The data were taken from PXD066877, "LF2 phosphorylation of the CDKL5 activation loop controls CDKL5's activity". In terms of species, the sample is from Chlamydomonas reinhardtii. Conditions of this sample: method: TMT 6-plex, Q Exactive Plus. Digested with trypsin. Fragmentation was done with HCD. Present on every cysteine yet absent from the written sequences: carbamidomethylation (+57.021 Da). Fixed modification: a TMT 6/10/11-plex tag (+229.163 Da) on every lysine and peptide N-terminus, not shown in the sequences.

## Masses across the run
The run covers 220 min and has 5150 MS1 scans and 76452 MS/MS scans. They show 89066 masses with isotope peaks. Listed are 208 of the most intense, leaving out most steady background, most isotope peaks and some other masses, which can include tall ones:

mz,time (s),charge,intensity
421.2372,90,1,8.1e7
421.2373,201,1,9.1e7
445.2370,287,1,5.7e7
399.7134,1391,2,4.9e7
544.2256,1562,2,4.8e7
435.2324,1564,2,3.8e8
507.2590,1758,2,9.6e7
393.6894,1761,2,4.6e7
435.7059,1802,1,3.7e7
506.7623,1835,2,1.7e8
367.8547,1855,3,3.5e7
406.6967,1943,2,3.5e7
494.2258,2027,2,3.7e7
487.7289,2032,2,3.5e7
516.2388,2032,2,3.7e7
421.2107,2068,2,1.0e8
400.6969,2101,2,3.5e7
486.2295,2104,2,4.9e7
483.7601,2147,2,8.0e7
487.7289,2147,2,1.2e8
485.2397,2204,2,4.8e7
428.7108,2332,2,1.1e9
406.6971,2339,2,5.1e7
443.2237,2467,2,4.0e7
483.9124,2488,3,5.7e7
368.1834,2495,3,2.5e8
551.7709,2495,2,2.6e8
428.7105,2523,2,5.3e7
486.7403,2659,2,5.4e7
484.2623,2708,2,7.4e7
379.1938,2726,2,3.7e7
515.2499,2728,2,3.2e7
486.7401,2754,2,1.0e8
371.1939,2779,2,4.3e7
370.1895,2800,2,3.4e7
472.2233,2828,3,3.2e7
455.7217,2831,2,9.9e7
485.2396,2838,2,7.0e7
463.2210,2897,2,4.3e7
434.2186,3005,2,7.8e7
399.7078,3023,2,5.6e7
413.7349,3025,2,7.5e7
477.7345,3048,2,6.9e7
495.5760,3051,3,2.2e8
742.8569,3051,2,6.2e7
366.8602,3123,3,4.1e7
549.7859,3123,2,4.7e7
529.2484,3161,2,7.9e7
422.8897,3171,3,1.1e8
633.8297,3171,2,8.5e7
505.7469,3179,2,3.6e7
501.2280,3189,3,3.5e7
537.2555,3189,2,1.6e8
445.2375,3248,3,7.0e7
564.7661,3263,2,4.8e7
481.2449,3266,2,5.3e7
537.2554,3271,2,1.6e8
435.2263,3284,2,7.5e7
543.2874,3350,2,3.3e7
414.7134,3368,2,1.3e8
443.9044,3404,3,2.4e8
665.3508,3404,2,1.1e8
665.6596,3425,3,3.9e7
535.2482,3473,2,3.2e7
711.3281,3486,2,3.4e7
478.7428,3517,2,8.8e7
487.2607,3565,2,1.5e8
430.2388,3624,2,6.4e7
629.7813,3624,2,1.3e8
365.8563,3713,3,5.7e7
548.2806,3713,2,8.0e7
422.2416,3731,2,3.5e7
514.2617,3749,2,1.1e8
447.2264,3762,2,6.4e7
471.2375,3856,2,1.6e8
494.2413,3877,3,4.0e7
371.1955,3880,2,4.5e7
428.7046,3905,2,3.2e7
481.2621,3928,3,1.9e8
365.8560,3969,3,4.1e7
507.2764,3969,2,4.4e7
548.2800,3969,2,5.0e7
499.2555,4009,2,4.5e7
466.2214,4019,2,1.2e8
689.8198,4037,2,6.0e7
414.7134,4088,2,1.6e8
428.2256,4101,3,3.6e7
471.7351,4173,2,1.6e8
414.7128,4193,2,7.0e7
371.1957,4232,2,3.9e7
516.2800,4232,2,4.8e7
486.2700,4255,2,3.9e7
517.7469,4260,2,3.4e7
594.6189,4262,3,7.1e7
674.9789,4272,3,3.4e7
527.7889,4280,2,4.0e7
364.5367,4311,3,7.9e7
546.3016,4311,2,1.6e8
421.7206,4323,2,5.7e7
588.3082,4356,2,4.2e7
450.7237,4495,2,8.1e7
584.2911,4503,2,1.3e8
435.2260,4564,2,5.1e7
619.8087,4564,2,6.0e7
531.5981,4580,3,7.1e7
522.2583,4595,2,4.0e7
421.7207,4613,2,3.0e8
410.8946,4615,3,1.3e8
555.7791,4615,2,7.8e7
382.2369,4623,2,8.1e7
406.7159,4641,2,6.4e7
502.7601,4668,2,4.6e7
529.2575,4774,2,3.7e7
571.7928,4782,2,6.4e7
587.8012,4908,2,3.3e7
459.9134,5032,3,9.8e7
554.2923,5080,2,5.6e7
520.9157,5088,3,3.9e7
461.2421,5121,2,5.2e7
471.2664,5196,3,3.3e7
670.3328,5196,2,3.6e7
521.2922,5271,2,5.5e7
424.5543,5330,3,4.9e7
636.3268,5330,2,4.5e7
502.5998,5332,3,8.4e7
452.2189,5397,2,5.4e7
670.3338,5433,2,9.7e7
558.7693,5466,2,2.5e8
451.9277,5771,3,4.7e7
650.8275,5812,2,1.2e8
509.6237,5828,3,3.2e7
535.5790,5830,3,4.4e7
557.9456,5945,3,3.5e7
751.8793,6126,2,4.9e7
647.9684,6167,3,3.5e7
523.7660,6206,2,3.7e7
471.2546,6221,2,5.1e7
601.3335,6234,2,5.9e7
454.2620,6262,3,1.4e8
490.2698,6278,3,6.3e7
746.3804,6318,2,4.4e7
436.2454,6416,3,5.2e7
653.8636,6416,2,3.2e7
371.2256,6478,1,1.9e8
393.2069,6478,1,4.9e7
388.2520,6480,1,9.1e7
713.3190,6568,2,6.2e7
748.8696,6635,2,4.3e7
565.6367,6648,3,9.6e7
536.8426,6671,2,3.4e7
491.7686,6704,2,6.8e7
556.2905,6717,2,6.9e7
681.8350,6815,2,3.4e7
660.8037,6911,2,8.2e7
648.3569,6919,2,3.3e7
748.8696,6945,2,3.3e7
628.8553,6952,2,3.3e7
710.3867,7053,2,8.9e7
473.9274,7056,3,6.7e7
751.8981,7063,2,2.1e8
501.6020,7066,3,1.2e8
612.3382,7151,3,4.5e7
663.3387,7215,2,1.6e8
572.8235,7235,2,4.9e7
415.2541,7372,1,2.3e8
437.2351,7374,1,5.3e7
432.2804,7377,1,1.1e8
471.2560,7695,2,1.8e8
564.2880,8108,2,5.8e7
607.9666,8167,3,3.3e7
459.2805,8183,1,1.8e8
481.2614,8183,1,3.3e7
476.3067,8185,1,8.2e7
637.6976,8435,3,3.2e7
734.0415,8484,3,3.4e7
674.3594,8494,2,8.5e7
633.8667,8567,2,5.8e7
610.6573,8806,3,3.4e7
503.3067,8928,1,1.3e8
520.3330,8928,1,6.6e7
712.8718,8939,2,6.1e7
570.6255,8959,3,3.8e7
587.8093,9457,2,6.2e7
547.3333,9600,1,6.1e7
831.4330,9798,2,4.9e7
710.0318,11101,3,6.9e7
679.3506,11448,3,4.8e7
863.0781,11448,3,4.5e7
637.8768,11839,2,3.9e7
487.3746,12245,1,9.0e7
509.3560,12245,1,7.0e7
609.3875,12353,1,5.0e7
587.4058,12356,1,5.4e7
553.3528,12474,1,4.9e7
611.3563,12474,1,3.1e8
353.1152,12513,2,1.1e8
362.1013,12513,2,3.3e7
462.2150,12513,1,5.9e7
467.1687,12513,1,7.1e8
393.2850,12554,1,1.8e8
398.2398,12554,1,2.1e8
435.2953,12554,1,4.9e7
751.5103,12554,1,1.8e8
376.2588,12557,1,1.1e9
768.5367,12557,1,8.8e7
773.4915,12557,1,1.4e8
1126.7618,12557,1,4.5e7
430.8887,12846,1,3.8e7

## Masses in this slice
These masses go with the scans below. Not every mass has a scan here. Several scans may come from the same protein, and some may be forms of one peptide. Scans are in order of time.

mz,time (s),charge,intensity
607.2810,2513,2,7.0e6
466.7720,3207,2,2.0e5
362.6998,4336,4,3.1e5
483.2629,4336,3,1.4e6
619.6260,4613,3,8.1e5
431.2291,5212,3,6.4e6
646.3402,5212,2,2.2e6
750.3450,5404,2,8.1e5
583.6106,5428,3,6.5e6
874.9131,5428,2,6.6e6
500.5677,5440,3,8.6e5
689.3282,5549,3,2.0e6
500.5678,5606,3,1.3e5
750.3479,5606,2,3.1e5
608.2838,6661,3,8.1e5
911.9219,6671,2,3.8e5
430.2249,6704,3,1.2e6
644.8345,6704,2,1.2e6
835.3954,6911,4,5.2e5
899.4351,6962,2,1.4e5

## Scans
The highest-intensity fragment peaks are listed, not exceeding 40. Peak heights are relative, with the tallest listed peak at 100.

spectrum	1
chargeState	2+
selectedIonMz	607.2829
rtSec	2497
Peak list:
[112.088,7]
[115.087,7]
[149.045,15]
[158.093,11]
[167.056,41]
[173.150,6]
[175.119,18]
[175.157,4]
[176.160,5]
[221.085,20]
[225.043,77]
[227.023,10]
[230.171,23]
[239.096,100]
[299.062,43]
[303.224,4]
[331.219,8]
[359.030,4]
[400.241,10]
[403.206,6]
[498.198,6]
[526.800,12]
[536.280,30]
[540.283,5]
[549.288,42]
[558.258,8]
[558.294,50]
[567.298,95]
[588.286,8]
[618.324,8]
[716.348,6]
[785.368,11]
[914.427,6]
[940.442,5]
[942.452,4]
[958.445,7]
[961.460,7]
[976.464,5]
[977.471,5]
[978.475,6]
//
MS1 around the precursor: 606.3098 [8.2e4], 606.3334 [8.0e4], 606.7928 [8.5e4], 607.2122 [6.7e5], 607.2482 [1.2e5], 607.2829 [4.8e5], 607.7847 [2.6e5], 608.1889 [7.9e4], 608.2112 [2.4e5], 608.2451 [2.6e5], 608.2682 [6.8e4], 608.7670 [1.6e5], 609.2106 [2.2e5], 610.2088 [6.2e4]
Identified fragments: 112.09 is immonium R-NH3, 158.09 is y1-NH3+, 175.12 is y1+, 230.17 is intact tag, 303.22 is a1+, 331.22 is b1+, 400.24 is b2-H3PO4+, 403.21 is y5+, 558.29 is precursor-H3PO4++, 588.29 is y7+, 716.35 is y8+, 785.37 is y9-H3PO4+
Leading candidate: TS(ph)QGQGGGGR (prob. 99%)

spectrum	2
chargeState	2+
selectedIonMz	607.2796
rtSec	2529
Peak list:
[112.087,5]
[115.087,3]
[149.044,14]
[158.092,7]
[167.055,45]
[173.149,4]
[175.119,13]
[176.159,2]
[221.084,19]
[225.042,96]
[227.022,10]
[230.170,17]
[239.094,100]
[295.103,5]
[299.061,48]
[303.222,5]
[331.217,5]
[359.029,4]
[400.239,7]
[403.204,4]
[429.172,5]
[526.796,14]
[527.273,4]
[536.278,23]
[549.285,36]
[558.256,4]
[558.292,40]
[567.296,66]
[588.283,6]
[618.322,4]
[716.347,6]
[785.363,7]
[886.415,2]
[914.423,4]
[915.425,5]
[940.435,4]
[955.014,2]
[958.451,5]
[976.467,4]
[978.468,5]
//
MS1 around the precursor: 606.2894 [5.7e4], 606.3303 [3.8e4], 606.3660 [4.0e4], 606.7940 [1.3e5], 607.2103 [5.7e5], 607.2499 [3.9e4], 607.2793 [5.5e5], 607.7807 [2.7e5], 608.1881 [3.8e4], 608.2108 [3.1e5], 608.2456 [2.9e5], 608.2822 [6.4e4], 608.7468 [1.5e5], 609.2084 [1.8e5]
The same precursor as scan 1. Recurring here: scan 1's b1+, y1+, y5+, y7+ and y8+.
Identified fragments: 112.09 is immonium R-NH3, 158.09 is y1-NH3+, 175.12 is y1+, 230.17 is intact tag, 303.22 is a1+, 331.22 is b1+, 400.24 is b2-H3PO4+, 403.20 is y5+, 558.29 is precursor-H3PO4++, 588.28 is y7+, 716.35 is y8+, 785.36 is y9-H3PO4+
Leading candidate: TS(ph)QGQGGGGR (prob. 99%)

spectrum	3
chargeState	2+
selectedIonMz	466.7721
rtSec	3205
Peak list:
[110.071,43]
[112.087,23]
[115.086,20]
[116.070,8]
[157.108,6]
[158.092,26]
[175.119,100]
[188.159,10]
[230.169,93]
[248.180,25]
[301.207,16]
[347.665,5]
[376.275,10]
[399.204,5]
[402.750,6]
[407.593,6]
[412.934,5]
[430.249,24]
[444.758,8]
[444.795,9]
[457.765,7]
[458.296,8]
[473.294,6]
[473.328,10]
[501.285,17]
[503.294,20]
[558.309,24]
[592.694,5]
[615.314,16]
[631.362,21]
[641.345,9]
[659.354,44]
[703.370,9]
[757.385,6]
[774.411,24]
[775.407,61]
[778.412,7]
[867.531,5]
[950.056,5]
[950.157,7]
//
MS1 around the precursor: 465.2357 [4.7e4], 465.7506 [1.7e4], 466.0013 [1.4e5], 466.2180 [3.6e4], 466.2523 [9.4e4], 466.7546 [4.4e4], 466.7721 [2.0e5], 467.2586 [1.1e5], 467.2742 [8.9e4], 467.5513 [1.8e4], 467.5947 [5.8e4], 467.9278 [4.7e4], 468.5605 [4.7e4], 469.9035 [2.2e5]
Identified fragments: 112.09 is immonium R-NH3, 157.11 is y1-H2O+, 158.09 is y1-NH3+, 175.12 is y1+, 230.17 is intact tag, 301.21 is b1+, 430.25 is b2+, 457.77 is precursor-H2O++, 473.29 is a3+, 501.29 is b3+, 503.29 is y5+, 558.31 is b4+, 615.31 is y6-NH3+, 631.36 is a5+, 641.35 is b5-H2O+, 659.35 is b5+
Leading candidate: AEAGTVR (prob. 98%)

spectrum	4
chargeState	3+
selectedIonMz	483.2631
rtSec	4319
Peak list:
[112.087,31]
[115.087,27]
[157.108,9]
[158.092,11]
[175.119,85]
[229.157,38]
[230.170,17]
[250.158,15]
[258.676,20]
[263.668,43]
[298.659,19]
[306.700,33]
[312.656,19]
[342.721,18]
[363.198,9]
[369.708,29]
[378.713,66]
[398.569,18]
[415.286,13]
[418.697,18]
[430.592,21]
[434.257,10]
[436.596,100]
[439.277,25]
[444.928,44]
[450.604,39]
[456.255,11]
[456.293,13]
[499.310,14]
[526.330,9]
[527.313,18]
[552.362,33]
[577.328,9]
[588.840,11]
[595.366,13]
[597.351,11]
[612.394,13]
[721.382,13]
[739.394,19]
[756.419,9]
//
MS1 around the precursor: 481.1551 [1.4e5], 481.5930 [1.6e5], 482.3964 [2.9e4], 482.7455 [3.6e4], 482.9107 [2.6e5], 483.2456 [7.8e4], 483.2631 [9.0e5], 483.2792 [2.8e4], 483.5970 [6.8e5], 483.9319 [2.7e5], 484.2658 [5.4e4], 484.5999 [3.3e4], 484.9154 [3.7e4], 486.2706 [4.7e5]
Identified fragments: 112.09 is immonium R-NH3, 157.11 is y1-H2O+, 158.09 is y1-NH3+, 175.12 is y1+, 229.16 is b2++, 230.17 is intact tag, 250.16 is y4++, 263.67 is b3-H3PO4++, 306.70 is y5++, 312.66 is b3++, 369.71 is b5-H3PO4++, 418.70 is b5++, 450.60 is precursor-H3PO4+++, 499.31 is y4+, 526.33 is b3-H3PO4+, 595.37 is y5-NH3+, 612.39 is y5+
Leading candidate: ARS(ph)PDLPARR (prob. 99%)

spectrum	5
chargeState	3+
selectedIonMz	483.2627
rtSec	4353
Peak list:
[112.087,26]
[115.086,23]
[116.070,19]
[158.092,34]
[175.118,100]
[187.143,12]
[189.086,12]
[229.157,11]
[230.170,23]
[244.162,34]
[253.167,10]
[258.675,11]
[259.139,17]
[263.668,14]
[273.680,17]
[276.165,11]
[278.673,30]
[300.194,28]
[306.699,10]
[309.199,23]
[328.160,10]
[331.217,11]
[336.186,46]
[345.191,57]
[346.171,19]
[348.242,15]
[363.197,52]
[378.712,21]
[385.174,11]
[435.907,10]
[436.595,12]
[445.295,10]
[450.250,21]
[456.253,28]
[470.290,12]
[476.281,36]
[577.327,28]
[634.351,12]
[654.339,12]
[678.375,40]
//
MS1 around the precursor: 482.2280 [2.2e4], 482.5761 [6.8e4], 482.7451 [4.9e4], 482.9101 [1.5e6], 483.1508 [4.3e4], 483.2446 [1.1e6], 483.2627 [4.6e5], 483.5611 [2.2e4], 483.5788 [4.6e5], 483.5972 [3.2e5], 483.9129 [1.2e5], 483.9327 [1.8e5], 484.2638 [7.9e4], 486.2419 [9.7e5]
The same precursor as scan 4. Shared peaks include that scan's b2++, y1+ and y5++.
Identified fragments: 112.09 is immonium R-NH3, 158.09 is y1-NH3+, 175.12 is y1+, 229.16 is b2++, 230.17 is intact tag, 263.67 is b3-H3PO4++, 306.70 is y5++, 331.22 is y2+
Leading candidate: ARS(ph)PDLPARR (prob. 99%)

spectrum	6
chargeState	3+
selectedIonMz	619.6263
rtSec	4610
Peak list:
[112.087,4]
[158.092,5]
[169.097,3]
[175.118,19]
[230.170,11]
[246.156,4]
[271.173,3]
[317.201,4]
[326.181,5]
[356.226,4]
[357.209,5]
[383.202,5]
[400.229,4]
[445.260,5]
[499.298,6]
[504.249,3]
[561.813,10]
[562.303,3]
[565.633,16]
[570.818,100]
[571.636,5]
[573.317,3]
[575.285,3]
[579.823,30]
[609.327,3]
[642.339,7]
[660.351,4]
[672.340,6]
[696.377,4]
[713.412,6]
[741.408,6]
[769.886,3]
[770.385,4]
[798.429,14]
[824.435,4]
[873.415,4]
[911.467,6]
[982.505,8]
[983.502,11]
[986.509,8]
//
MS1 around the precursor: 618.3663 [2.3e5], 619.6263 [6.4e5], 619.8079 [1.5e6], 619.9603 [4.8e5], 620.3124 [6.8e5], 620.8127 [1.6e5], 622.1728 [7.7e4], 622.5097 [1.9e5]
Identified fragments: 112.09 is immonium R-NH3, 158.09 is y1-NH3+, 175.12 is y1+, 230.17 is intact tag, 504.25 is y5+, 575.29 is y6+, 672.34 is y7+
Leading candidate: GGSRGLM(ox)GGS(ph)PAAGSNR (prob. 45%); GGS(ph)RGLM(ox)GGSPAAGSNR (prob. 45%)
Same sequence; the site is what is uncertain.

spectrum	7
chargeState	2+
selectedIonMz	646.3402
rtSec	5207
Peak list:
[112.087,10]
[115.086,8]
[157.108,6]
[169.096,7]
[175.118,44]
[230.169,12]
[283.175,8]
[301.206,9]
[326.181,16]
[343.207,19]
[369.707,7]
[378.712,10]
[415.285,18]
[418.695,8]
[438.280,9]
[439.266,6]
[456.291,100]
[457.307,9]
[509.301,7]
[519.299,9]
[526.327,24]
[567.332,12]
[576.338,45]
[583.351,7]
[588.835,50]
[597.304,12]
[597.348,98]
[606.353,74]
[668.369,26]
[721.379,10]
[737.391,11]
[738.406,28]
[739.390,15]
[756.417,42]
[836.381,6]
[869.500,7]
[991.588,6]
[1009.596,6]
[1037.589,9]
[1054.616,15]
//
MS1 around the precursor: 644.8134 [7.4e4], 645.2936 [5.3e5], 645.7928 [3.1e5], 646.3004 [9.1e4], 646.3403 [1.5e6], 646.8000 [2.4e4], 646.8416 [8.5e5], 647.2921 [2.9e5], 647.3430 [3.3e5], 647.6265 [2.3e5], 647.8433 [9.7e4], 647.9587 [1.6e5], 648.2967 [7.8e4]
Against scan 4, this peptide measures about 156.10 Da lighter. Shared peaks include that scan's b5++ and y1+. Shifted by that mass: scan 4's y4+ to 343.21 (y3+ here), y5+ to 456.29 (y4+ here).
Identified fragments: 112.09 is immonium R-NH3, 157.11 is y1-H2O+, 169.10 is int. PA, 175.12 is y1+, 230.17 is intact tag, 301.21 is b1+, 326.18 is y3-NH3+, 343.21 is y3+, 369.71 is b5-H3PO4++, 418.70 is b5++, 438.28 is y4-H2O+, 439.27 is y4-NH3+, 456.29 is y4+, 457.31 is b2+, 526.33 is b3-H3PO4+, 597.35 is precursor-H3PO4++, 668.37 is y6+, 737.39 is y7-H3PO4+, 738.41 is b5-H3PO4+, 836.38 is b5+
Leading candidate: ARS(ph)PDLPAR (prob. 99%)

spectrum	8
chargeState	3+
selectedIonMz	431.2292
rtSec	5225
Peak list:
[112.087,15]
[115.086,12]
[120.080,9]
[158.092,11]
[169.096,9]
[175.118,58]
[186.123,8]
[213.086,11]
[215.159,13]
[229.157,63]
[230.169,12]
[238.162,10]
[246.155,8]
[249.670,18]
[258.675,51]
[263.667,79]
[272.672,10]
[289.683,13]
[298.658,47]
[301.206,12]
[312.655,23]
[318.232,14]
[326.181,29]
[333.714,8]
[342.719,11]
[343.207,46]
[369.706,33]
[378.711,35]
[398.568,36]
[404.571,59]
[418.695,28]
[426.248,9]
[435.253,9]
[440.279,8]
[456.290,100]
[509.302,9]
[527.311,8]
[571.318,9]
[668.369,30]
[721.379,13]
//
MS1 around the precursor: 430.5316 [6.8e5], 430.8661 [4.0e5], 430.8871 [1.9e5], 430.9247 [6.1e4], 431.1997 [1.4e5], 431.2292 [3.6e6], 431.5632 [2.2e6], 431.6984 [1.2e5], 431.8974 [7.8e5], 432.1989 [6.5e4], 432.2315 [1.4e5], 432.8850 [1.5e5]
Same neutral mass as scan 7, at another charge and at about the same time. Recurring here: that scan's b1+, b5++, y1+, y3+, y4+ and y6+.
Identified fragments: 112.09 is immonium R-NH3, 158.09 is y1-NH3+, 169.10 is int. PA, 175.12 is y1+, 213.09 is int. PD, 229.16 is b2++, 230.17 is intact tag, 246.16 is y2+, 263.67 is b3-H3PO4++, 301.21 is b1+, 312.66 is b3++, 326.18 is y3-NH3+, 343.21 is y3+, 369.71 is b5-H3PO4++, 398.57 is precursor-H3PO4+++, 418.70 is b5++, 426.25 is b6-H3PO4++, 440.28 is b2-NH3+, 456.29 is y4+, 571.32 is y5+, 668.37 is y6+
Leading candidate: ARS(ph)PDLPAR (prob. 99%)

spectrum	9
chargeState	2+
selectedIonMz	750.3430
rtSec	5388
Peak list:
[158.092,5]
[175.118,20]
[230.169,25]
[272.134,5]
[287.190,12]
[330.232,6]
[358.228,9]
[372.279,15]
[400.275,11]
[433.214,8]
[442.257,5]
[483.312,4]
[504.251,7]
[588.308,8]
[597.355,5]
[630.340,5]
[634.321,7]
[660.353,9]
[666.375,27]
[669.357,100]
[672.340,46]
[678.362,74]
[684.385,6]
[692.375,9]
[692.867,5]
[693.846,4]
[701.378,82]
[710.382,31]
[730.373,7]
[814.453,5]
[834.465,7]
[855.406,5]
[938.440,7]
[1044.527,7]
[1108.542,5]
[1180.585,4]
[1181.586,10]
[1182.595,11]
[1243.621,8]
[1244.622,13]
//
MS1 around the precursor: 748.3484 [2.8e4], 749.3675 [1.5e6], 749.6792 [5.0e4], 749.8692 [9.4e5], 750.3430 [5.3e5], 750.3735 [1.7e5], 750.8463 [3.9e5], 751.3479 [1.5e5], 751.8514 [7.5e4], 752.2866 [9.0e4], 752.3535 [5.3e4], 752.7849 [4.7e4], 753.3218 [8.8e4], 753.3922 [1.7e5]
Identified fragments: 158.09 is y1-NH3+, 175.12 is y1+, 230.17 is intact tag, 272.13 is y2-NH3+, 287.19 is b1+, 372.28 is a2+, 400.28 is b2+, 433.21 is y4+, 483.31 is b3-CH4SO+, 504.25 is y5+, 597.36 is b5-CH4SO+, 672.34 is y7+, 730.37 is b6-H3PO4+, 855.41 is y10-H3PO4+
Leading candidate: GLM(ox)GGS(ph)PAAGSNR (prob. 90%)

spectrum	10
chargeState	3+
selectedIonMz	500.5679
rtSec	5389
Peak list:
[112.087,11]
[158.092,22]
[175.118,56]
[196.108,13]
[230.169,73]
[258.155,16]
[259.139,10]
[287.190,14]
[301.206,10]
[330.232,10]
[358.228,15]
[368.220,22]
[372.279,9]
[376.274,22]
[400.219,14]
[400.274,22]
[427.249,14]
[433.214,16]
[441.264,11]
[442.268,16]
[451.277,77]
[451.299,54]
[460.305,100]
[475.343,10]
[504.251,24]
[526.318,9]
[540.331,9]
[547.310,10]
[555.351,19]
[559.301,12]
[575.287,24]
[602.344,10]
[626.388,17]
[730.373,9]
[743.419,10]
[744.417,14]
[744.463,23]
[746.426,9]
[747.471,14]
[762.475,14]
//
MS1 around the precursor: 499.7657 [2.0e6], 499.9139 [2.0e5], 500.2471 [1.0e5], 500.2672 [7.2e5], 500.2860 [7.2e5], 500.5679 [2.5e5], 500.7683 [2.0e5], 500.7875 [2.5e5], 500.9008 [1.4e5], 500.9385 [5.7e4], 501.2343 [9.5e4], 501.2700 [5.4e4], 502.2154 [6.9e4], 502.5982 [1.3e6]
The same neutral mass as scan 9, in a different charge state and at about the same time. Recurring here: scan 9's b1+, b2+, y1+, y4+ and y5+.
Identified fragments: 112.09 is immonium R-NH3, 158.09 is y1-NH3+, 175.12 is y1+, 230.17 is intact tag, 287.19 is b1+, 372.28 is a2+, 400.27 is b2+, 433.21 is y4+, 504.25 is y5+, 540.33 is b4-CH4SO+, 547.31 is b3+, 575.29 is y6+, 730.37 is b6-H3PO4+
Leading candidate: GLM(ox)GGS(ph)PAAGSNR (prob. 99%)

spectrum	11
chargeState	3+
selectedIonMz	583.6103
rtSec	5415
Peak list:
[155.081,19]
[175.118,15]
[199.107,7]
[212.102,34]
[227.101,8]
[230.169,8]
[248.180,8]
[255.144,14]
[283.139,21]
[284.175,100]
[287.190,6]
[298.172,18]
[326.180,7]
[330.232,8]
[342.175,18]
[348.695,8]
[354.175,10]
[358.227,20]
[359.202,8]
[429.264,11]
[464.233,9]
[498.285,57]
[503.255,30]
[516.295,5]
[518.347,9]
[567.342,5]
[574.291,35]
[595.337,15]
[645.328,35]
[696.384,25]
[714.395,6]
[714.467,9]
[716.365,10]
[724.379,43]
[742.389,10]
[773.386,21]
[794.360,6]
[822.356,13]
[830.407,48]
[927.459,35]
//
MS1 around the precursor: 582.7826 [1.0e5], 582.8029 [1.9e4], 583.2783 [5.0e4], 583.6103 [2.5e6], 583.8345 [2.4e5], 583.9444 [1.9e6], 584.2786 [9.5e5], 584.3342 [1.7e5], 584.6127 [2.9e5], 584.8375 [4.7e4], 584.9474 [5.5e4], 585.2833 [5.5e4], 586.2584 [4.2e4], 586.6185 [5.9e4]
Identified fragments: 155.08 is int. PG, 175.12 is y1+, 199.11 is int. PE-CO, 212.10 is int. PGG, 227.10 is int. PE, 230.17 is intact tag, 283.14 is int. PGGA, 287.19 is b1+, 330.23 is a2+, 342.18 is y3-NH3+, 354.18 is int. PGGAA, 358.23 is b2+, 359.20 is y3+, 429.26 is b3+, 464.23 is y11++, 498.29 is b4-H3PO4+, 503.26 is y5+, 574.29 is y6+, 595.34 is b5-H3PO4+, 645.33 is y7+, 716.37 is y8+, 724.38 is b6-H3PO4+, 773.39 is y9+, 794.36 is a6+, 822.36 is b6+, 830.41 is y10+, 927.46 is y11+
Leading candidate: GAAS(ph)PEPGGAAAGSPSR (prob. 99%)

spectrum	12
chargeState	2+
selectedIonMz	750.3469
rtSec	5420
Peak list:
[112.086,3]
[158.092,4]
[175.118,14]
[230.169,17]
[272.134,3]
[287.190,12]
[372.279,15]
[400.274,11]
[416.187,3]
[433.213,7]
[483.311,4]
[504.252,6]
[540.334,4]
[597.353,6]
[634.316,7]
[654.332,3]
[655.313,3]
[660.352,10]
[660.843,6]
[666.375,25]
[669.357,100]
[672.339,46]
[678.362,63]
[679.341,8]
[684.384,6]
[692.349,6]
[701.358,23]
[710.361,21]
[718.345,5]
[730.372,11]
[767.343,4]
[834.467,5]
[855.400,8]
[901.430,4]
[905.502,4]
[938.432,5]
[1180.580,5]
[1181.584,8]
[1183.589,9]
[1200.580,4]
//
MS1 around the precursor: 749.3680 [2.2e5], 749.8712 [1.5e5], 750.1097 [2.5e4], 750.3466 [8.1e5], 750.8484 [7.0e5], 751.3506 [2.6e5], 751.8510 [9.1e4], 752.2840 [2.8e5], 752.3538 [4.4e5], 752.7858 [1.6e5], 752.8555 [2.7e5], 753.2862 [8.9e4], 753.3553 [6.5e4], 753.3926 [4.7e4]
Same neutral mass as scan 10, at another charge. Shared peaks include scan 10's b1+, b2+, y1+, y4+ and y5+.
Identified fragments: 112.09 is immonium R-NH3, 158.09 is y1-NH3+, 175.12 is y1+, 230.17 is intact tag, 272.13 is y2-NH3+, 287.19 is b1+, 372.28 is a2+, 400.27 is b2+, 416.19 is y4-NH3+, 433.21 is y4+, 483.31 is b3-CH4SO+, 504.25 is y5+, 540.33 is b4-CH4SO+, 597.35 is b5-CH4SO+, 654.33 is y7-H2O+, 655.31 is y7-NH3+, 672.34 is y7+, 701.36 is precursor-H3PO4++, 718.35 is precursor-CH4SO++, 730.37 is b6-H3PO4+, 855.40 is y10-H3PO4+
Leading candidate: GLM(ox)GGS(ph)PAAGSNR (prob. 99%)

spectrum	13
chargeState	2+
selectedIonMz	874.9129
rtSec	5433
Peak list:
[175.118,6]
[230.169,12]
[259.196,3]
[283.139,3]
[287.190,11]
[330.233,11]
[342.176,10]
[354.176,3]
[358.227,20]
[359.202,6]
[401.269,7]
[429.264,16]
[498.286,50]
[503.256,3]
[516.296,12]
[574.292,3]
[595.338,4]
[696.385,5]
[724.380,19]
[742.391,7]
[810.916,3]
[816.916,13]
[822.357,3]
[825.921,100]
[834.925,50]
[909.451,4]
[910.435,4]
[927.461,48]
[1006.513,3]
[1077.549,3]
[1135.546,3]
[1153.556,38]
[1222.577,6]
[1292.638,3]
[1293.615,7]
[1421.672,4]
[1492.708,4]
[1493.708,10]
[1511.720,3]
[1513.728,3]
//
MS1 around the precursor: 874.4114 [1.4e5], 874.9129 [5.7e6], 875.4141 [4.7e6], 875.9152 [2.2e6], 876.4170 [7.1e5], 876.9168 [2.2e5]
Same neutral mass as scan 11, at another charge and at about the same time. The peaks in common include that scan's b2+, b3+, b6+, y1+, y3+, y5+, y6+ and y11+.
Identified fragments: 175.12 is y1+, 230.17 is intact tag, 259.20 is a1+, 283.14 is int. PGGA, 287.19 is b1+, 330.23 is a2+, 342.18 is y3-NH3+, 354.18 is int. PGGAA, 358.23 is b2+, 359.20 is y3+, 401.27 is a3+, 429.26 is b3+, 498.29 is b4-H3PO4+, 503.26 is y5+, 574.29 is y6+, 595.34 is b5-H3PO4+, 724.38 is b6-H3PO4+, 822.36 is b6+, 825.92 is precursor-H3PO4++, 909.45 is y11-H2O+, 910.44 is y11-NH3+, 927.46 is y11+, 1006.51 is b10-H3PO4+, 1077.55 is b11-H3PO4+, 1135.55 is y13-H2O+, 1153.56 is y13+, 1222.58 is y14-H3PO4+, 1292.64 is b14-H3PO4+, 1293.62 is y15-H3PO4+
Leading candidate: GAAS(ph)PEPGGAAAGSPSR (prob. 99%)

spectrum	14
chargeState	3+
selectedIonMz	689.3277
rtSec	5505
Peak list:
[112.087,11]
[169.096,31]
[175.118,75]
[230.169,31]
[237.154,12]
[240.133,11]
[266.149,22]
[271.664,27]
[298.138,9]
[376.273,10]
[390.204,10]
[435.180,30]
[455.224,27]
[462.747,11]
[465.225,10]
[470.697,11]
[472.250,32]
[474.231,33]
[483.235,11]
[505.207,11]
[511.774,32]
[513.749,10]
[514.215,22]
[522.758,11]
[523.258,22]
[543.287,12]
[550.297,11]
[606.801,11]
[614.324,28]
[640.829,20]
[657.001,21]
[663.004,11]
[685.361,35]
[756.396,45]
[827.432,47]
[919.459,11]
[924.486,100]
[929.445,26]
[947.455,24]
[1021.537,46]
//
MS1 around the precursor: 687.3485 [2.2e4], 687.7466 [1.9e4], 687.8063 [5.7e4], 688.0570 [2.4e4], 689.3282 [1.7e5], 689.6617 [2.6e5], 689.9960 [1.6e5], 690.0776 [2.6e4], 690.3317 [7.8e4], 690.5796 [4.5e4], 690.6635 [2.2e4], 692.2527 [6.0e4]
Identified fragments: 112.09 is immonium R-NH3, 169.10 is int. PA, 175.12 is y1+, 230.17 is intact tag, 237.15 is b2++, 240.13 is int. PAA, 266.15 is int. PPA, 271.66 is b3-H3PO4++, 298.14 is int. PAE, 435.18 is b5-H2O++, 455.22 is y4-NH3+, 462.75 is y10++, 470.70 is b6-H2O++, 472.25 is y4+, 474.23 is b7-H3PO4++, 514.22 is b7-H2O++, 522.76 is b8-H3PO4++, 543.29 is y5+, 606.80 is b10-H3PO4++, 614.32 is y6+, 685.36 is y7+, 756.40 is y8+, 827.43 is y9+, 924.49 is y10+, 947.46 is b7-H3PO4+, 1021.54 is y11+
Leading candidate: SRS(ph)CSASPPAAAAAPAER (prob. 55%); SRSCSAS(ph)PPAAAAAPAER (prob. 30%); SRSCS(ph)ASPPAAAAAPAER (prob. 10%); S(ph)RSCSASPPAAAAAPAER (prob. 5%)
Same sequence; the site is what is uncertain.

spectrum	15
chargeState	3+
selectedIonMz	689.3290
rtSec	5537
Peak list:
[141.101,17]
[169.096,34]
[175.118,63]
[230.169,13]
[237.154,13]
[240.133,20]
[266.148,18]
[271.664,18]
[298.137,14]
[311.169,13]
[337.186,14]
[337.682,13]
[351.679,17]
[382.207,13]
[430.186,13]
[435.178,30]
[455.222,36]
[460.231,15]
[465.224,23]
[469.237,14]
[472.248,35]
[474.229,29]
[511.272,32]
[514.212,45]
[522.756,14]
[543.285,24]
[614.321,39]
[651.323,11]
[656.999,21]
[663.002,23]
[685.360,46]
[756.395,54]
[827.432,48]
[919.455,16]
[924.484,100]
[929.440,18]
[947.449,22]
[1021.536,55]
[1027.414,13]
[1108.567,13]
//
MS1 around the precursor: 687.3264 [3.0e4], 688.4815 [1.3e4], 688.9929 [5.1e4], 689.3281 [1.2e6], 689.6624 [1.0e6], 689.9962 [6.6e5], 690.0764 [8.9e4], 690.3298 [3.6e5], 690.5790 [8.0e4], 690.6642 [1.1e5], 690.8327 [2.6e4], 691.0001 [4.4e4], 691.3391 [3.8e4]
Identified fragments: 141.10 is int. PA-CO, 169.10 is int. PA, 175.12 is y1+, 230.17 is intact tag, 237.15 is b2++, 240.13 is int. PAA, 266.15 is int. PPA, 271.66 is b3-H3PO4++, 298.14 is int. PAE, 311.17 is int. PAAA, 337.19 is int. PPAA, 351.68 is b4-H3PO4++, 382.21 is int. PAAAA, 435.18 is b5-H2O++, 455.22 is y4-NH3+, 472.25 is y4+, 474.23 is b7-H3PO4++, 511.27 is y11++, 514.21 is b7-H2O++, 522.76 is b8-H3PO4++, 543.29 is y5+, 614.32 is y6+, 685.36 is y7+, 756.40 is y8+, 827.43 is y9+, 924.48 is y10+, 947.45 is b7-H3PO4+, 1021.54 is y11+, 1027.41 is b7-H2O+, 1108.57 is y12+
Leading candidate: SRS(ph)CSASPPAAAAAPAER (prob. 85%); S(ph)RSCSASPPAAAAAPAER (prob. 10%)
Same sequence; the site is what is uncertain.

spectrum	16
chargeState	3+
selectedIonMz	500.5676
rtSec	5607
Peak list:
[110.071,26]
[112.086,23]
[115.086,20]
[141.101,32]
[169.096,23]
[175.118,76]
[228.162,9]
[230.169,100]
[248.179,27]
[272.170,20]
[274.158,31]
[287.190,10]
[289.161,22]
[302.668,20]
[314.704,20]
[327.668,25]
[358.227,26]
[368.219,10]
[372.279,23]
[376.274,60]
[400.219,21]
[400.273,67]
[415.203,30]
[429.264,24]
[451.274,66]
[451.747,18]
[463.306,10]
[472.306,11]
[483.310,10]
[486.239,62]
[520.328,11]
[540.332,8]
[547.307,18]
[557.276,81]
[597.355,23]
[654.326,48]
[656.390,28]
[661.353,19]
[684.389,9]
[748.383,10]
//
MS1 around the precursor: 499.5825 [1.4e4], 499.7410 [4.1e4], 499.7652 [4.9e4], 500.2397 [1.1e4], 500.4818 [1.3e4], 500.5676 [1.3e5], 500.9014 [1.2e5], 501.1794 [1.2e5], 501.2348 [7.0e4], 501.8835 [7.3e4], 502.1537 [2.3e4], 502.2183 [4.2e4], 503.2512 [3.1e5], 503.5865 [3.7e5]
Same precursor as scan 10, but 4 min later. A modification may sit on another residue here, which would move the fragments between the two sites. The peaks in common include that scan's b1+, b2+, b3+ and y1+.
Identified fragments: 112.09 is immonium R-NH3, 141.10 is int. PA-CO, 169.10 is int. PA, 175.12 is y1+, 230.17 is intact tag, 287.19 is b1+, 289.16 is y2+, 327.67 is y7-H3PO4++, 372.28 is a2+, 400.27 is b2+, 415.20 is y4-H3PO4+, 483.31 is b3-CH4SO+, 486.24 is y5-H3PO4+, 540.33 is b4-CH4SO+, 547.31 is b3+, 557.28 is y6-H3PO4+, 597.36 is b5-CH4SO+, 654.33 is y7-H3PO4+, 661.35 is b5+, 684.39 is b6-CH4SO+, 748.38 is b6+
Leading candidate: GLM(ox)GGSPAAGS(ph)NR (prob. 99%)

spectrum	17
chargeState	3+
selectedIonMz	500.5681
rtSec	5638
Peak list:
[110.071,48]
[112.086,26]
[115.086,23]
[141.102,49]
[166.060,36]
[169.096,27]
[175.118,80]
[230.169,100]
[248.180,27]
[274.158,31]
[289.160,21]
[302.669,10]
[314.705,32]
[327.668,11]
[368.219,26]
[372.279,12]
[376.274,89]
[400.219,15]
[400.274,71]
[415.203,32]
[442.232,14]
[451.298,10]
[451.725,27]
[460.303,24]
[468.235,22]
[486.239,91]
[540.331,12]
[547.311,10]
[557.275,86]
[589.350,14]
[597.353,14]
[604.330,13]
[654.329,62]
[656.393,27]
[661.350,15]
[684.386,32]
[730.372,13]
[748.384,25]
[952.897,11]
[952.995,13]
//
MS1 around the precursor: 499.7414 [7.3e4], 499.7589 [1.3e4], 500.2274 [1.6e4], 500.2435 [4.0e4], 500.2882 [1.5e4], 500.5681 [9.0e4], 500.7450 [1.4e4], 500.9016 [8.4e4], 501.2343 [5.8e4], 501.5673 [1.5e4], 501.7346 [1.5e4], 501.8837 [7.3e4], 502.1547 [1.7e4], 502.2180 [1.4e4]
The same precursor as scan 10, but 4 min later. A modification may sit on another residue here, which would move the fragments between the two sites. Shared peaks include that scan's b2+, b3+ and y1+.
Identified fragments: 112.09 is immonium R-NH3, 141.10 is int. PA-CO, 169.10 is int. PA, 175.12 is y1+, 230.17 is intact tag, 289.16 is y2+, 327.67 is y7-H3PO4++, 372.28 is a2+, 400.27 is b2+, 415.20 is y4-H3PO4+, 486.24 is y5-H3PO4+, 540.33 is b4-CH4SO+, 547.31 is b3+, 557.28 is y6-H3PO4+, 597.35 is b5-CH4SO+, 604.33 is b4+, 654.33 is y7-H3PO4+, 661.35 is b5+, 684.39 is b6-CH4SO+, 730.37 is b6-H2O+, 748.38 is b6+
Leading candidate: GLM(ox)GGSPAAGS(ph)NR (prob. 99%)

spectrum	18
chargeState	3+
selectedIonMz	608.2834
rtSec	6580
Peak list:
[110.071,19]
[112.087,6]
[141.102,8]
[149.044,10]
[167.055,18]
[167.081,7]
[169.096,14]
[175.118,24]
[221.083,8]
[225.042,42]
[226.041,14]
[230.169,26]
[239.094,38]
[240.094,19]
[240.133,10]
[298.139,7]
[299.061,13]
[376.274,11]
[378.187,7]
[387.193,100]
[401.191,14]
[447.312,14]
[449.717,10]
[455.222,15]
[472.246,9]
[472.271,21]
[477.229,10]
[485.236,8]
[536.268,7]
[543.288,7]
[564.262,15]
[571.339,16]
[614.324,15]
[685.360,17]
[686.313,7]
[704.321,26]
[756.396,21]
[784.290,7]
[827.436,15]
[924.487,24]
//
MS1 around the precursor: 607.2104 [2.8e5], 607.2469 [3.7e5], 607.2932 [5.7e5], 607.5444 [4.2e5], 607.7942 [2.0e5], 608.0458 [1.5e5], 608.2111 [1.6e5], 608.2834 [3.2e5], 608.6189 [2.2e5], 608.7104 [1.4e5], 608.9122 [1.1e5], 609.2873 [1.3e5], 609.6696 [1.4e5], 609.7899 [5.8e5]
Against scan 15, this peptide measures about 243.14 Da lighter. Shared peaks include scan 15's y1+, y4+, y5+, y6+, y7+, y8+, y9+ and y10+.
Identified fragments: 112.09 is immonium R-NH3, 175.12 is y1+, 230.17 is intact tag, 240.13 is int. PAA, 298.14 is int. PAE, 455.22 is y4-NH3+, 472.25 is y4+, 477.23 is b2+, 536.27 is a3+, 543.29 is y5+, 564.26 is b3+, 614.32 is y6+, 685.36 is y7+, 704.32 is b5-H3PO4+, 756.40 is y8+, 784.29 is b5-H2O+, 827.44 is y9+, 924.49 is y10+
Leading candidate: SCSAS(ph)PPAAAAAPAER (prob. 95%)

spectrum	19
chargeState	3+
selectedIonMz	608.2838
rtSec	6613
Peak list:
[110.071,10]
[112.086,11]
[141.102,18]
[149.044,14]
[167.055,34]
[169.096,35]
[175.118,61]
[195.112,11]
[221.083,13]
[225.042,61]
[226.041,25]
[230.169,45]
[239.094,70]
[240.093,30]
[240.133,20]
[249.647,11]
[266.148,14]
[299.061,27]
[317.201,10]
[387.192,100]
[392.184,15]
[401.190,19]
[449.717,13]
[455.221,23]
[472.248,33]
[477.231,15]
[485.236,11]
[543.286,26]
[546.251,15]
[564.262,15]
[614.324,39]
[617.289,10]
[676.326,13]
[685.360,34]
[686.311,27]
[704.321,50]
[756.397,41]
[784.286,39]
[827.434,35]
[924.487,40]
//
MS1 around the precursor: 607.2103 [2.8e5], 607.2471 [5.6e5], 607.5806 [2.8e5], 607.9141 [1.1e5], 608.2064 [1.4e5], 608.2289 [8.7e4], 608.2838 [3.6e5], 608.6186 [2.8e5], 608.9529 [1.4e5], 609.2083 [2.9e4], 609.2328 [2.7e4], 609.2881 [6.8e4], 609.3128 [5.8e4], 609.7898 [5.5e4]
The same precursor as scan 18. Shared peaks include that scan's y1+, y4+, y5+, y6+, y7+, y8+, y9+ and y10+.
Identified fragments: 112.09 is immonium R-NH3, 141.10 is int. PA-CO, 169.10 is int. PA, 175.12 is y1+, 195.11 is int. PP, 230.17 is intact tag, 240.13 is int. PAA, 266.15 is int. PPA, 317.20 is b1+, 455.22 is y4-NH3+, 472.25 is y4+, 477.23 is b2+, 543.29 is y5+, 546.25 is b3-H2O+, 564.26 is b3+, 614.32 is y6+, 617.29 is b4-H2O+, 685.36 is y7+, 704.32 is b5-H3PO4+, 756.40 is y8+, 784.29 is b5-H2O+, 827.43 is y9+, 924.49 is y10+
Leading candidate: SCSAS(ph)PPAAAAAPAER (prob. 85%); SCS(ph)ASPPAAAAAPAER (prob. 15%)
Same sequence; the site is what is uncertain.

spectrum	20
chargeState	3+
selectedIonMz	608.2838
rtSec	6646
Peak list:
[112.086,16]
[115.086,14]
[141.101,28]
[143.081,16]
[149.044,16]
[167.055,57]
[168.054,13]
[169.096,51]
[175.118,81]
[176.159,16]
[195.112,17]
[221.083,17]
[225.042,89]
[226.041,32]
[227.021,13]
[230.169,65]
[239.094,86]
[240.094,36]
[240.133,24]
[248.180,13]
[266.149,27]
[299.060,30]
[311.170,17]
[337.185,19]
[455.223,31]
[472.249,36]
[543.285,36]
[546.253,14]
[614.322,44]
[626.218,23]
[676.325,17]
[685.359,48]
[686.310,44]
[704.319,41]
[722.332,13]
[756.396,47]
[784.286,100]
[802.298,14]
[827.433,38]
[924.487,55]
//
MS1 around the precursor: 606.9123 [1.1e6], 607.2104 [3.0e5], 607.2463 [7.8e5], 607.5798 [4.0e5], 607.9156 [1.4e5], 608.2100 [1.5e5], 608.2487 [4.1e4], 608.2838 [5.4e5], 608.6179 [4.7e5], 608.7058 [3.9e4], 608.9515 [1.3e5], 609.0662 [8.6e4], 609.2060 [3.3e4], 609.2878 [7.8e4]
The same precursor as scan 19. A modification may sit on another residue here, which would move the fragments between the two sites. The peaks in common include that scan's y1+, y4+, y5+, y6+, y7+, y8+, y9+ and y10+.
Identified fragments: 112.09 is immonium R-NH3, 115.09 is int. AA-CO, 141.10 is int. PA-CO, 143.08 is int. AA, 169.10 is int. PA, 175.12 is y1+, 195.11 is int. PP, 230.17 is intact tag, 240.13 is int. PAA, 266.15 is int. PPA, 311.17 is int. PAAA, 337.19 is int. PPAA, 455.22 is y4-NH3+, 472.25 is y4+, 543.29 is y5+, 546.25 is b3-H3PO4+, 614.32 is y6+, 626.22 is b3-H2O+, 685.36 is y7+, 704.32 is b5-H3PO4+, 756.40 is y8+, 784.29 is b5-H2O+, 802.30 is b5+, 827.43 is y9+, 924.49 is y10+
Leading candidate: S(ph)CSASPPAAAAAPAER (prob. 75%); SCS(ph)ASPPAAAAAPAER (prob. 20%)
Same sequence; the site is what is uncertain.

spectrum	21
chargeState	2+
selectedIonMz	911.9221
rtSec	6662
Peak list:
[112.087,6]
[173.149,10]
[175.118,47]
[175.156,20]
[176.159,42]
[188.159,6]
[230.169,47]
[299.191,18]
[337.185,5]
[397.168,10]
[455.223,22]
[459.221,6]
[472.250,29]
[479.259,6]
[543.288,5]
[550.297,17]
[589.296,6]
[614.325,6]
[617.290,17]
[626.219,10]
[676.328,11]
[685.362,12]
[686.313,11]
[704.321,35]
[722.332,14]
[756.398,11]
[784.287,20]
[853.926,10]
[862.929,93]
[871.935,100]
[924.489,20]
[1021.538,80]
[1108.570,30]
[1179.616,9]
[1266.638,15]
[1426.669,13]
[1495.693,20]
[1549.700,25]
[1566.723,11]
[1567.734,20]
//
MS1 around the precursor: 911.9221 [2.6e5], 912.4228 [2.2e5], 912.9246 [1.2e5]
The same neutral mass as scan 19, at another charge. A modification may sit on another residue here, which would move the fragments between the two sites. Shared peaks include scan 19's y1+, y4+, y5+, y6+, y7+, y8+ and y10+.
Identified fragments: 112.09 is immonium R-NH3, 175.12 is y1+, 230.17 is intact tag, 337.19 is int. PPAA, 397.17 is b1+, 455.22 is y4-NH3+, 459.22 is b2-H3PO4+, 472.25 is y4+, 479.26 is int. PPAAAA, 543.29 is y5+, 614.33 is y6+, 617.29 is b4-H3PO4+, 626.22 is b3-H2O+, 685.36 is y7+, 704.32 is b5-H3PO4+, 756.40 is y8+, 784.29 is b5-H2O+, 862.93 is precursor-H3PO4++, 924.49 is y10+, 1021.54 is y11+, 1108.57 is y12+, 1179.62 is y13+, 1266.64 is y14+, 1426.67 is y15+
Leading candidate: S(ph)CSASPPAAAAAPAER (prob. 99%)

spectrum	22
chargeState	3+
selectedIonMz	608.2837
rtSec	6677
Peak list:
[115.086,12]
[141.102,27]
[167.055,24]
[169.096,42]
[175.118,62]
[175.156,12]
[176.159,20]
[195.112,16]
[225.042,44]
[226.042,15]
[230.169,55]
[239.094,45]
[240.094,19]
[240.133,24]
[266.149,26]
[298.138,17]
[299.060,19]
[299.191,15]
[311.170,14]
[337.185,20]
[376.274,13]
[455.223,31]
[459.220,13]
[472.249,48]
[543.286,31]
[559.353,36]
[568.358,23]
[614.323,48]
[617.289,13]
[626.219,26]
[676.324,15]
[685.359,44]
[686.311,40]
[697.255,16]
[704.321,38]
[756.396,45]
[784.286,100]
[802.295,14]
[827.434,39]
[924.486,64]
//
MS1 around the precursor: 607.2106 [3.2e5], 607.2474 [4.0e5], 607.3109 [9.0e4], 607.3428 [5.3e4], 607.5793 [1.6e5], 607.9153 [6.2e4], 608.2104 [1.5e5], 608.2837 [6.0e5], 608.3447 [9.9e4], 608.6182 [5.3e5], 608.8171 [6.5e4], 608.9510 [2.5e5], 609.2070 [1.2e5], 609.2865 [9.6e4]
The same precursor as scan 19. A modification may sit on another residue here, which would move the fragments between the two sites. Shared peaks include scan 19's y1+, y4+, y5+, y6+, y7+, y8+, y9+ and y10+.
Identified fragments: 141.10 is int. PA-CO, 169.10 is int. PA, 175.12 is y1+, 195.11 is int. PP, 230.17 is intact tag, 240.13 is int. PAA, 266.15 is int. PPA, 298.14 is int. PAE, 311.17 is int. PAAA, 337.19 is int. PPAA, 455.22 is y4-NH3+, 459.22 is b2-H3PO4+, 472.25 is y4+, 543.29 is y5+, 614.32 is y6+, 617.29 is b4-H3PO4+, 626.22 is b3-H2O+, 685.36 is y7+, 697.26 is b4-H2O+, 704.32 is b5-H3PO4+, 756.40 is y8+, 784.29 is b5-H2O+, 802.30 is b5+, 827.43 is y9+, 924.49 is y10+
Leading candidate: S(ph)CSASPPAAAAAPAER (prob. 98%)

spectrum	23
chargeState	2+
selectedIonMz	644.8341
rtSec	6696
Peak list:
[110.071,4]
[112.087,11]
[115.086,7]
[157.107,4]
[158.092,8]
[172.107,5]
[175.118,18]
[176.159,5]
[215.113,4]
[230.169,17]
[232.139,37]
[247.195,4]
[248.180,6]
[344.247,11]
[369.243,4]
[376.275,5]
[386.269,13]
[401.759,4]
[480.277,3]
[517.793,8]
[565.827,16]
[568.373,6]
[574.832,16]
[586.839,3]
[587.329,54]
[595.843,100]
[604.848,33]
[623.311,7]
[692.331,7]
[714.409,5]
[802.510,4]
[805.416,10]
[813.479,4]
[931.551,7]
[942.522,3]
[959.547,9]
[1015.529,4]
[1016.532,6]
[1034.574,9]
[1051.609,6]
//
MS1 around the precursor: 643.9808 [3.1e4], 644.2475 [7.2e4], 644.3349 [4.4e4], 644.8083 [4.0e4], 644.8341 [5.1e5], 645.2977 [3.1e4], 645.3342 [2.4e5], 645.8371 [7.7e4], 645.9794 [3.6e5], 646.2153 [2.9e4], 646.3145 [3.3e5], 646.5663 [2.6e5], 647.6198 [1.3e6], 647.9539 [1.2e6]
Identified fragments: 112.09 is immonium R-NH3, 157.11 is y1-H2O+, 158.09 is y1-NH3+, 175.12 is y1+, 215.11 is y2-NH3+, 230.17 is intact tag, 232.14 is y2+, 386.27 is b1+, 480.28 is b6-H3PO4++, 568.37 is b3-H3PO4+, 595.84 is precursor-H3PO4++, 623.31 is y5+, 692.33 is y6-H3PO4+, 805.42 is y7-H3PO4+, 959.55 is b6-H3PO4+
Leading candidate: RIS(ph)YVEGR (prob. 99%)

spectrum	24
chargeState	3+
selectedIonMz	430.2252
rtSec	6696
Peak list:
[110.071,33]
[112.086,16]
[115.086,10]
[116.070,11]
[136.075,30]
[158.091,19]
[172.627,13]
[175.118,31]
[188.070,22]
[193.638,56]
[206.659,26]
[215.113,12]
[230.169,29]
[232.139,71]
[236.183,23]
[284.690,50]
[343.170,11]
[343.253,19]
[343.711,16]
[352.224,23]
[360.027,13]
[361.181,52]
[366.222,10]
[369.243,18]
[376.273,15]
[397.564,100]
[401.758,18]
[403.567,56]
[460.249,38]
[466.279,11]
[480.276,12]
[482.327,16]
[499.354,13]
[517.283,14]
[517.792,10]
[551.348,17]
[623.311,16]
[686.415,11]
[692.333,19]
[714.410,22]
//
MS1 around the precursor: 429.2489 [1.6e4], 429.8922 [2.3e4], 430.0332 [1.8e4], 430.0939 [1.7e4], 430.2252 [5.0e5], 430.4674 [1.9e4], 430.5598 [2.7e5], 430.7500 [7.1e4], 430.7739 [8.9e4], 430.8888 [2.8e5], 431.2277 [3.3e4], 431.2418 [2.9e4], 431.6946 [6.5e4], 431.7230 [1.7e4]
Same neutral mass as scan 23, at another charge and at about the same time. The peaks in common include that scan's y1+, y2+ and y5+.
Identified fragments: 112.09 is immonium R-NH3, 136.08 is immonium Y, 158.09 is y1-NH3+, 175.12 is y1+, 193.64 is b1++, 215.11 is y2-NH3+, 230.17 is intact tag, 232.14 is y2+, 284.69 is b3-H3PO4++, 343.17 is y3-H2O+, 361.18 is y3+, 366.22 is b4-H3PO4++, 397.56 is precursor-H3PO4+++, 460.25 is y4+, 480.28 is b6-H3PO4++, 482.33 is b2-NH3+, 499.35 is b2+, 623.31 is y5+, 692.33 is y6-H3PO4+
Leading candidate: RIS(ph)YVEGR (prob. 99%)

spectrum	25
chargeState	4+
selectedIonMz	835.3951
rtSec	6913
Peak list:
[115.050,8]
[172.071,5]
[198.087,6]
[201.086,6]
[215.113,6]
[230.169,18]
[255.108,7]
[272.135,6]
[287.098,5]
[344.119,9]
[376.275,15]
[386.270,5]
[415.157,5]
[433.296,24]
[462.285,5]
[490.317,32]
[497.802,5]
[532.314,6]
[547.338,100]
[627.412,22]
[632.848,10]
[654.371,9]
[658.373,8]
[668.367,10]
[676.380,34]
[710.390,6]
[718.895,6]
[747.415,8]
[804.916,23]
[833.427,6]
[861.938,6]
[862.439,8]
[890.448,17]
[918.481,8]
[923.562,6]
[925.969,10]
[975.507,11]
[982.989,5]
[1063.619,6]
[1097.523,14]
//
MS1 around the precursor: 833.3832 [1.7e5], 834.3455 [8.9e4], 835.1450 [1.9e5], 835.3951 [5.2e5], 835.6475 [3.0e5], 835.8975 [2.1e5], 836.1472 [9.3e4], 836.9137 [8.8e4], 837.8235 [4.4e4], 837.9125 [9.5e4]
Identified fragments: 115.05 is int. GG, 172.07 is int. GGG, 201.09 is int. AE, 230.17 is intact tag, 287.10 is int. GDGG, 376.28 is y1+, 386.27 is b1+, 433.30 is y2+, 462.29 is b6++, 490.32 is y3+, 497.80 is b7++, 532.31 is b8-H3PO4++, 547.34 is y4+, 627.41 is b3+, 632.85 is b11-H3PO4++, 658.37 is y5-H2O+, 668.37 is b12-H3PO4++, 676.38 is y5+, 718.90 is b13-H3PO4++, 747.42 is y6+, 804.92 is b15-H3PO4++, 833.43 is b16-H3PO4++, 861.94 is b17-H3PO4++, 862.44 is b17-H3PO4++ isotope, 890.45 is b18-H3PO4++, 918.48 is y9+, 923.56 is b6+, 925.97 is b19-H3PO4++, 975.51 is y10+, 982.99 is b21-H3PO4++, 1063.62 is b8-H3PO4+, 1097.52 is b24-H3PO4++
Leading candidate: RLQPQAAS(ph)GSGATGDGGGAGGGGDAGGGGAEGGGK as its M+1 isotope (prob. 90%); RLQPQAASGS(ph)GATGDGGGAGGGGDAGGGGAEGGGK as its M+1 isotope (prob. 10%)
Same sequence; the site is what is uncertain.

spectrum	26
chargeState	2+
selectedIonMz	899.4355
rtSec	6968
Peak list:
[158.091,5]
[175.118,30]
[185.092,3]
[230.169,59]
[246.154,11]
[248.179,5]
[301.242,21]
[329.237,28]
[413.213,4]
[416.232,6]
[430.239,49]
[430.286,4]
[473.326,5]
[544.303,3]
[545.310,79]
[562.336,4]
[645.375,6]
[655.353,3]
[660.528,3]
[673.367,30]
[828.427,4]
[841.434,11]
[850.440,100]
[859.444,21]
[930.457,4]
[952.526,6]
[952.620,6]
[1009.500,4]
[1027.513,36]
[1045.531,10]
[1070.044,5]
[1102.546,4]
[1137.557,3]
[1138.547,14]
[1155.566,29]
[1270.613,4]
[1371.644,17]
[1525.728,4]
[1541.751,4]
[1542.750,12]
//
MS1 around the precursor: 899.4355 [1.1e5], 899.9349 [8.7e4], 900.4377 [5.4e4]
Identified fragments: 158.09 is y1-NH3+, 175.12 is y1+, 185.09 is int. PS, 230.17 is intact tag, 246.15 is y2+, 301.24 is a1+, 329.24 is b1+, 413.21 is y4-NH3+, 430.24 is y4+, 430.29 is b2+, 545.31 is b3+, 645.38 is a4+, 655.35 is b4-H2O+, 673.37 is b4+, 850.44 is precursor-H3PO4++, 930.46 is y10-H3PO4+, 1027.51 is b8-H2O+, 1045.53 is b8+, 1102.55 is b9+, 1155.57 is y12-H3PO4+, 1371.64 is y14-H3PO4+
Leading candidate: VTDQPSTSGVS(ph)PSAR (prob. 99%)

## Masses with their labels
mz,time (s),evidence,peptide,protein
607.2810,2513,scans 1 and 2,TS(ph)QGQGGGGR,DUF4476 domain-containing protein (A0A2K3D9F4)
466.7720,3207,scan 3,AEAGTVR,VWFA domain-containing protein (A0A2K3D0Z6)
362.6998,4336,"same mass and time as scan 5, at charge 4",ARS(ph)PDLPARR,DUF4476 domain-containing protein (A0A2K3D9F4)
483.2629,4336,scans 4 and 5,ARS(ph)PDLPARR,DUF4476 domain-containing protein (A0A2K3D9F4)
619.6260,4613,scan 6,GGSRGLM(ox)GGS(ph)PAAGSNR (site uncertain),DUF4476 domain-containing protein (A0A2K3D9F4)
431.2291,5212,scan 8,ARS(ph)PDLPAR,DUF4476 domain-containing protein (A0A2K3D9F4)
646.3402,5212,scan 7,ARS(ph)PDLPAR,DUF4476 domain-containing protein (A0A2K3D9F4)
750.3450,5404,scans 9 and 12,GLM(ox)GGS(ph)PAAGSNR,DUF4476 domain-containing protein (A0A2K3D9F4)
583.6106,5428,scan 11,GAAS(ph)PEPGGAAAGSPSR,DUF4476 domain-containing protein (A0A2K3D9F4)
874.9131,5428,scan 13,GAAS(ph)PEPGGAAAGSPSR,DUF4476 domain-containing protein (A0A2K3D9F4)
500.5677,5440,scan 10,GLM(ox)GGS(ph)PAAGSNR,DUF4476 domain-containing protein (A0A2K3D9F4)
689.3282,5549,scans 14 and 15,SRS(ph)CSASPPAAAAAPAER (site uncertain),VWFA domain-containing protein (A0A2K3D0Z6)
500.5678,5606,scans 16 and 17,GLM(ox)GGSPAAGS(ph)NR,DUF4476 domain-containing protein (A0A2K3D9F4)
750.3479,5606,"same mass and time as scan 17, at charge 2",GLM(ox)GGSPAAGS(ph)NR,DUF4476 domain-containing protein (A0A2K3D9F4)
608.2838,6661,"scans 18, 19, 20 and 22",S(ph)CSASPPAAAAAPAER,VWFA domain-containing protein (A0A2K3D0Z6)
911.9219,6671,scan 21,S(ph)CSASPPAAAAAPAER,VWFA domain-containing protein (A0A2K3D0Z6)
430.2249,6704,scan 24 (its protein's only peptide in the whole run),RIS(ph)YVEGR,Peptidase M20 dimerisation domain-containing protein (A8I459) (rests on one peptide)
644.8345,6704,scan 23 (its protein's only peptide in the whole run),RIS(ph)YVEGR,Peptidase M20 dimerisation domain-containing protein (A8I459) (rests on one peptide)
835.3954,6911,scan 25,RLQPQAAS(ph)GSGATGDGGGAGGGGDAGGGGAEGGGK as its M+1 isotope (site uncertain),DUF4476 domain-containing protein (A0A2K3D9F4)
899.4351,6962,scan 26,VTDQPSTSGVS(ph)PSAR,DUF4476 domain-containing protein (A0A2K3D9F4)

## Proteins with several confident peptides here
- Scans 1, 2, 4, 5, 6, 7, 8, 9, 10, 11, 12, 13, 16, 17, 25 and 26: 8 peptides of DUF4476 domain-containing protein (CHLRE_10g424600v5, A0A2K3D9F4). These scans cover residues 66-80, 266-282, 435-444, 759-793 and 894-920 of its 1919 residues.
- Scans 3, 14, 15, 18, 19, 20, 21 and 22: 3 peptides of VWFA domain-containing protein (CHLRE_13g589450v5, A0A2K3D0Z6). These scans cover residues 207-213 and 903-920 of its 1042 residues.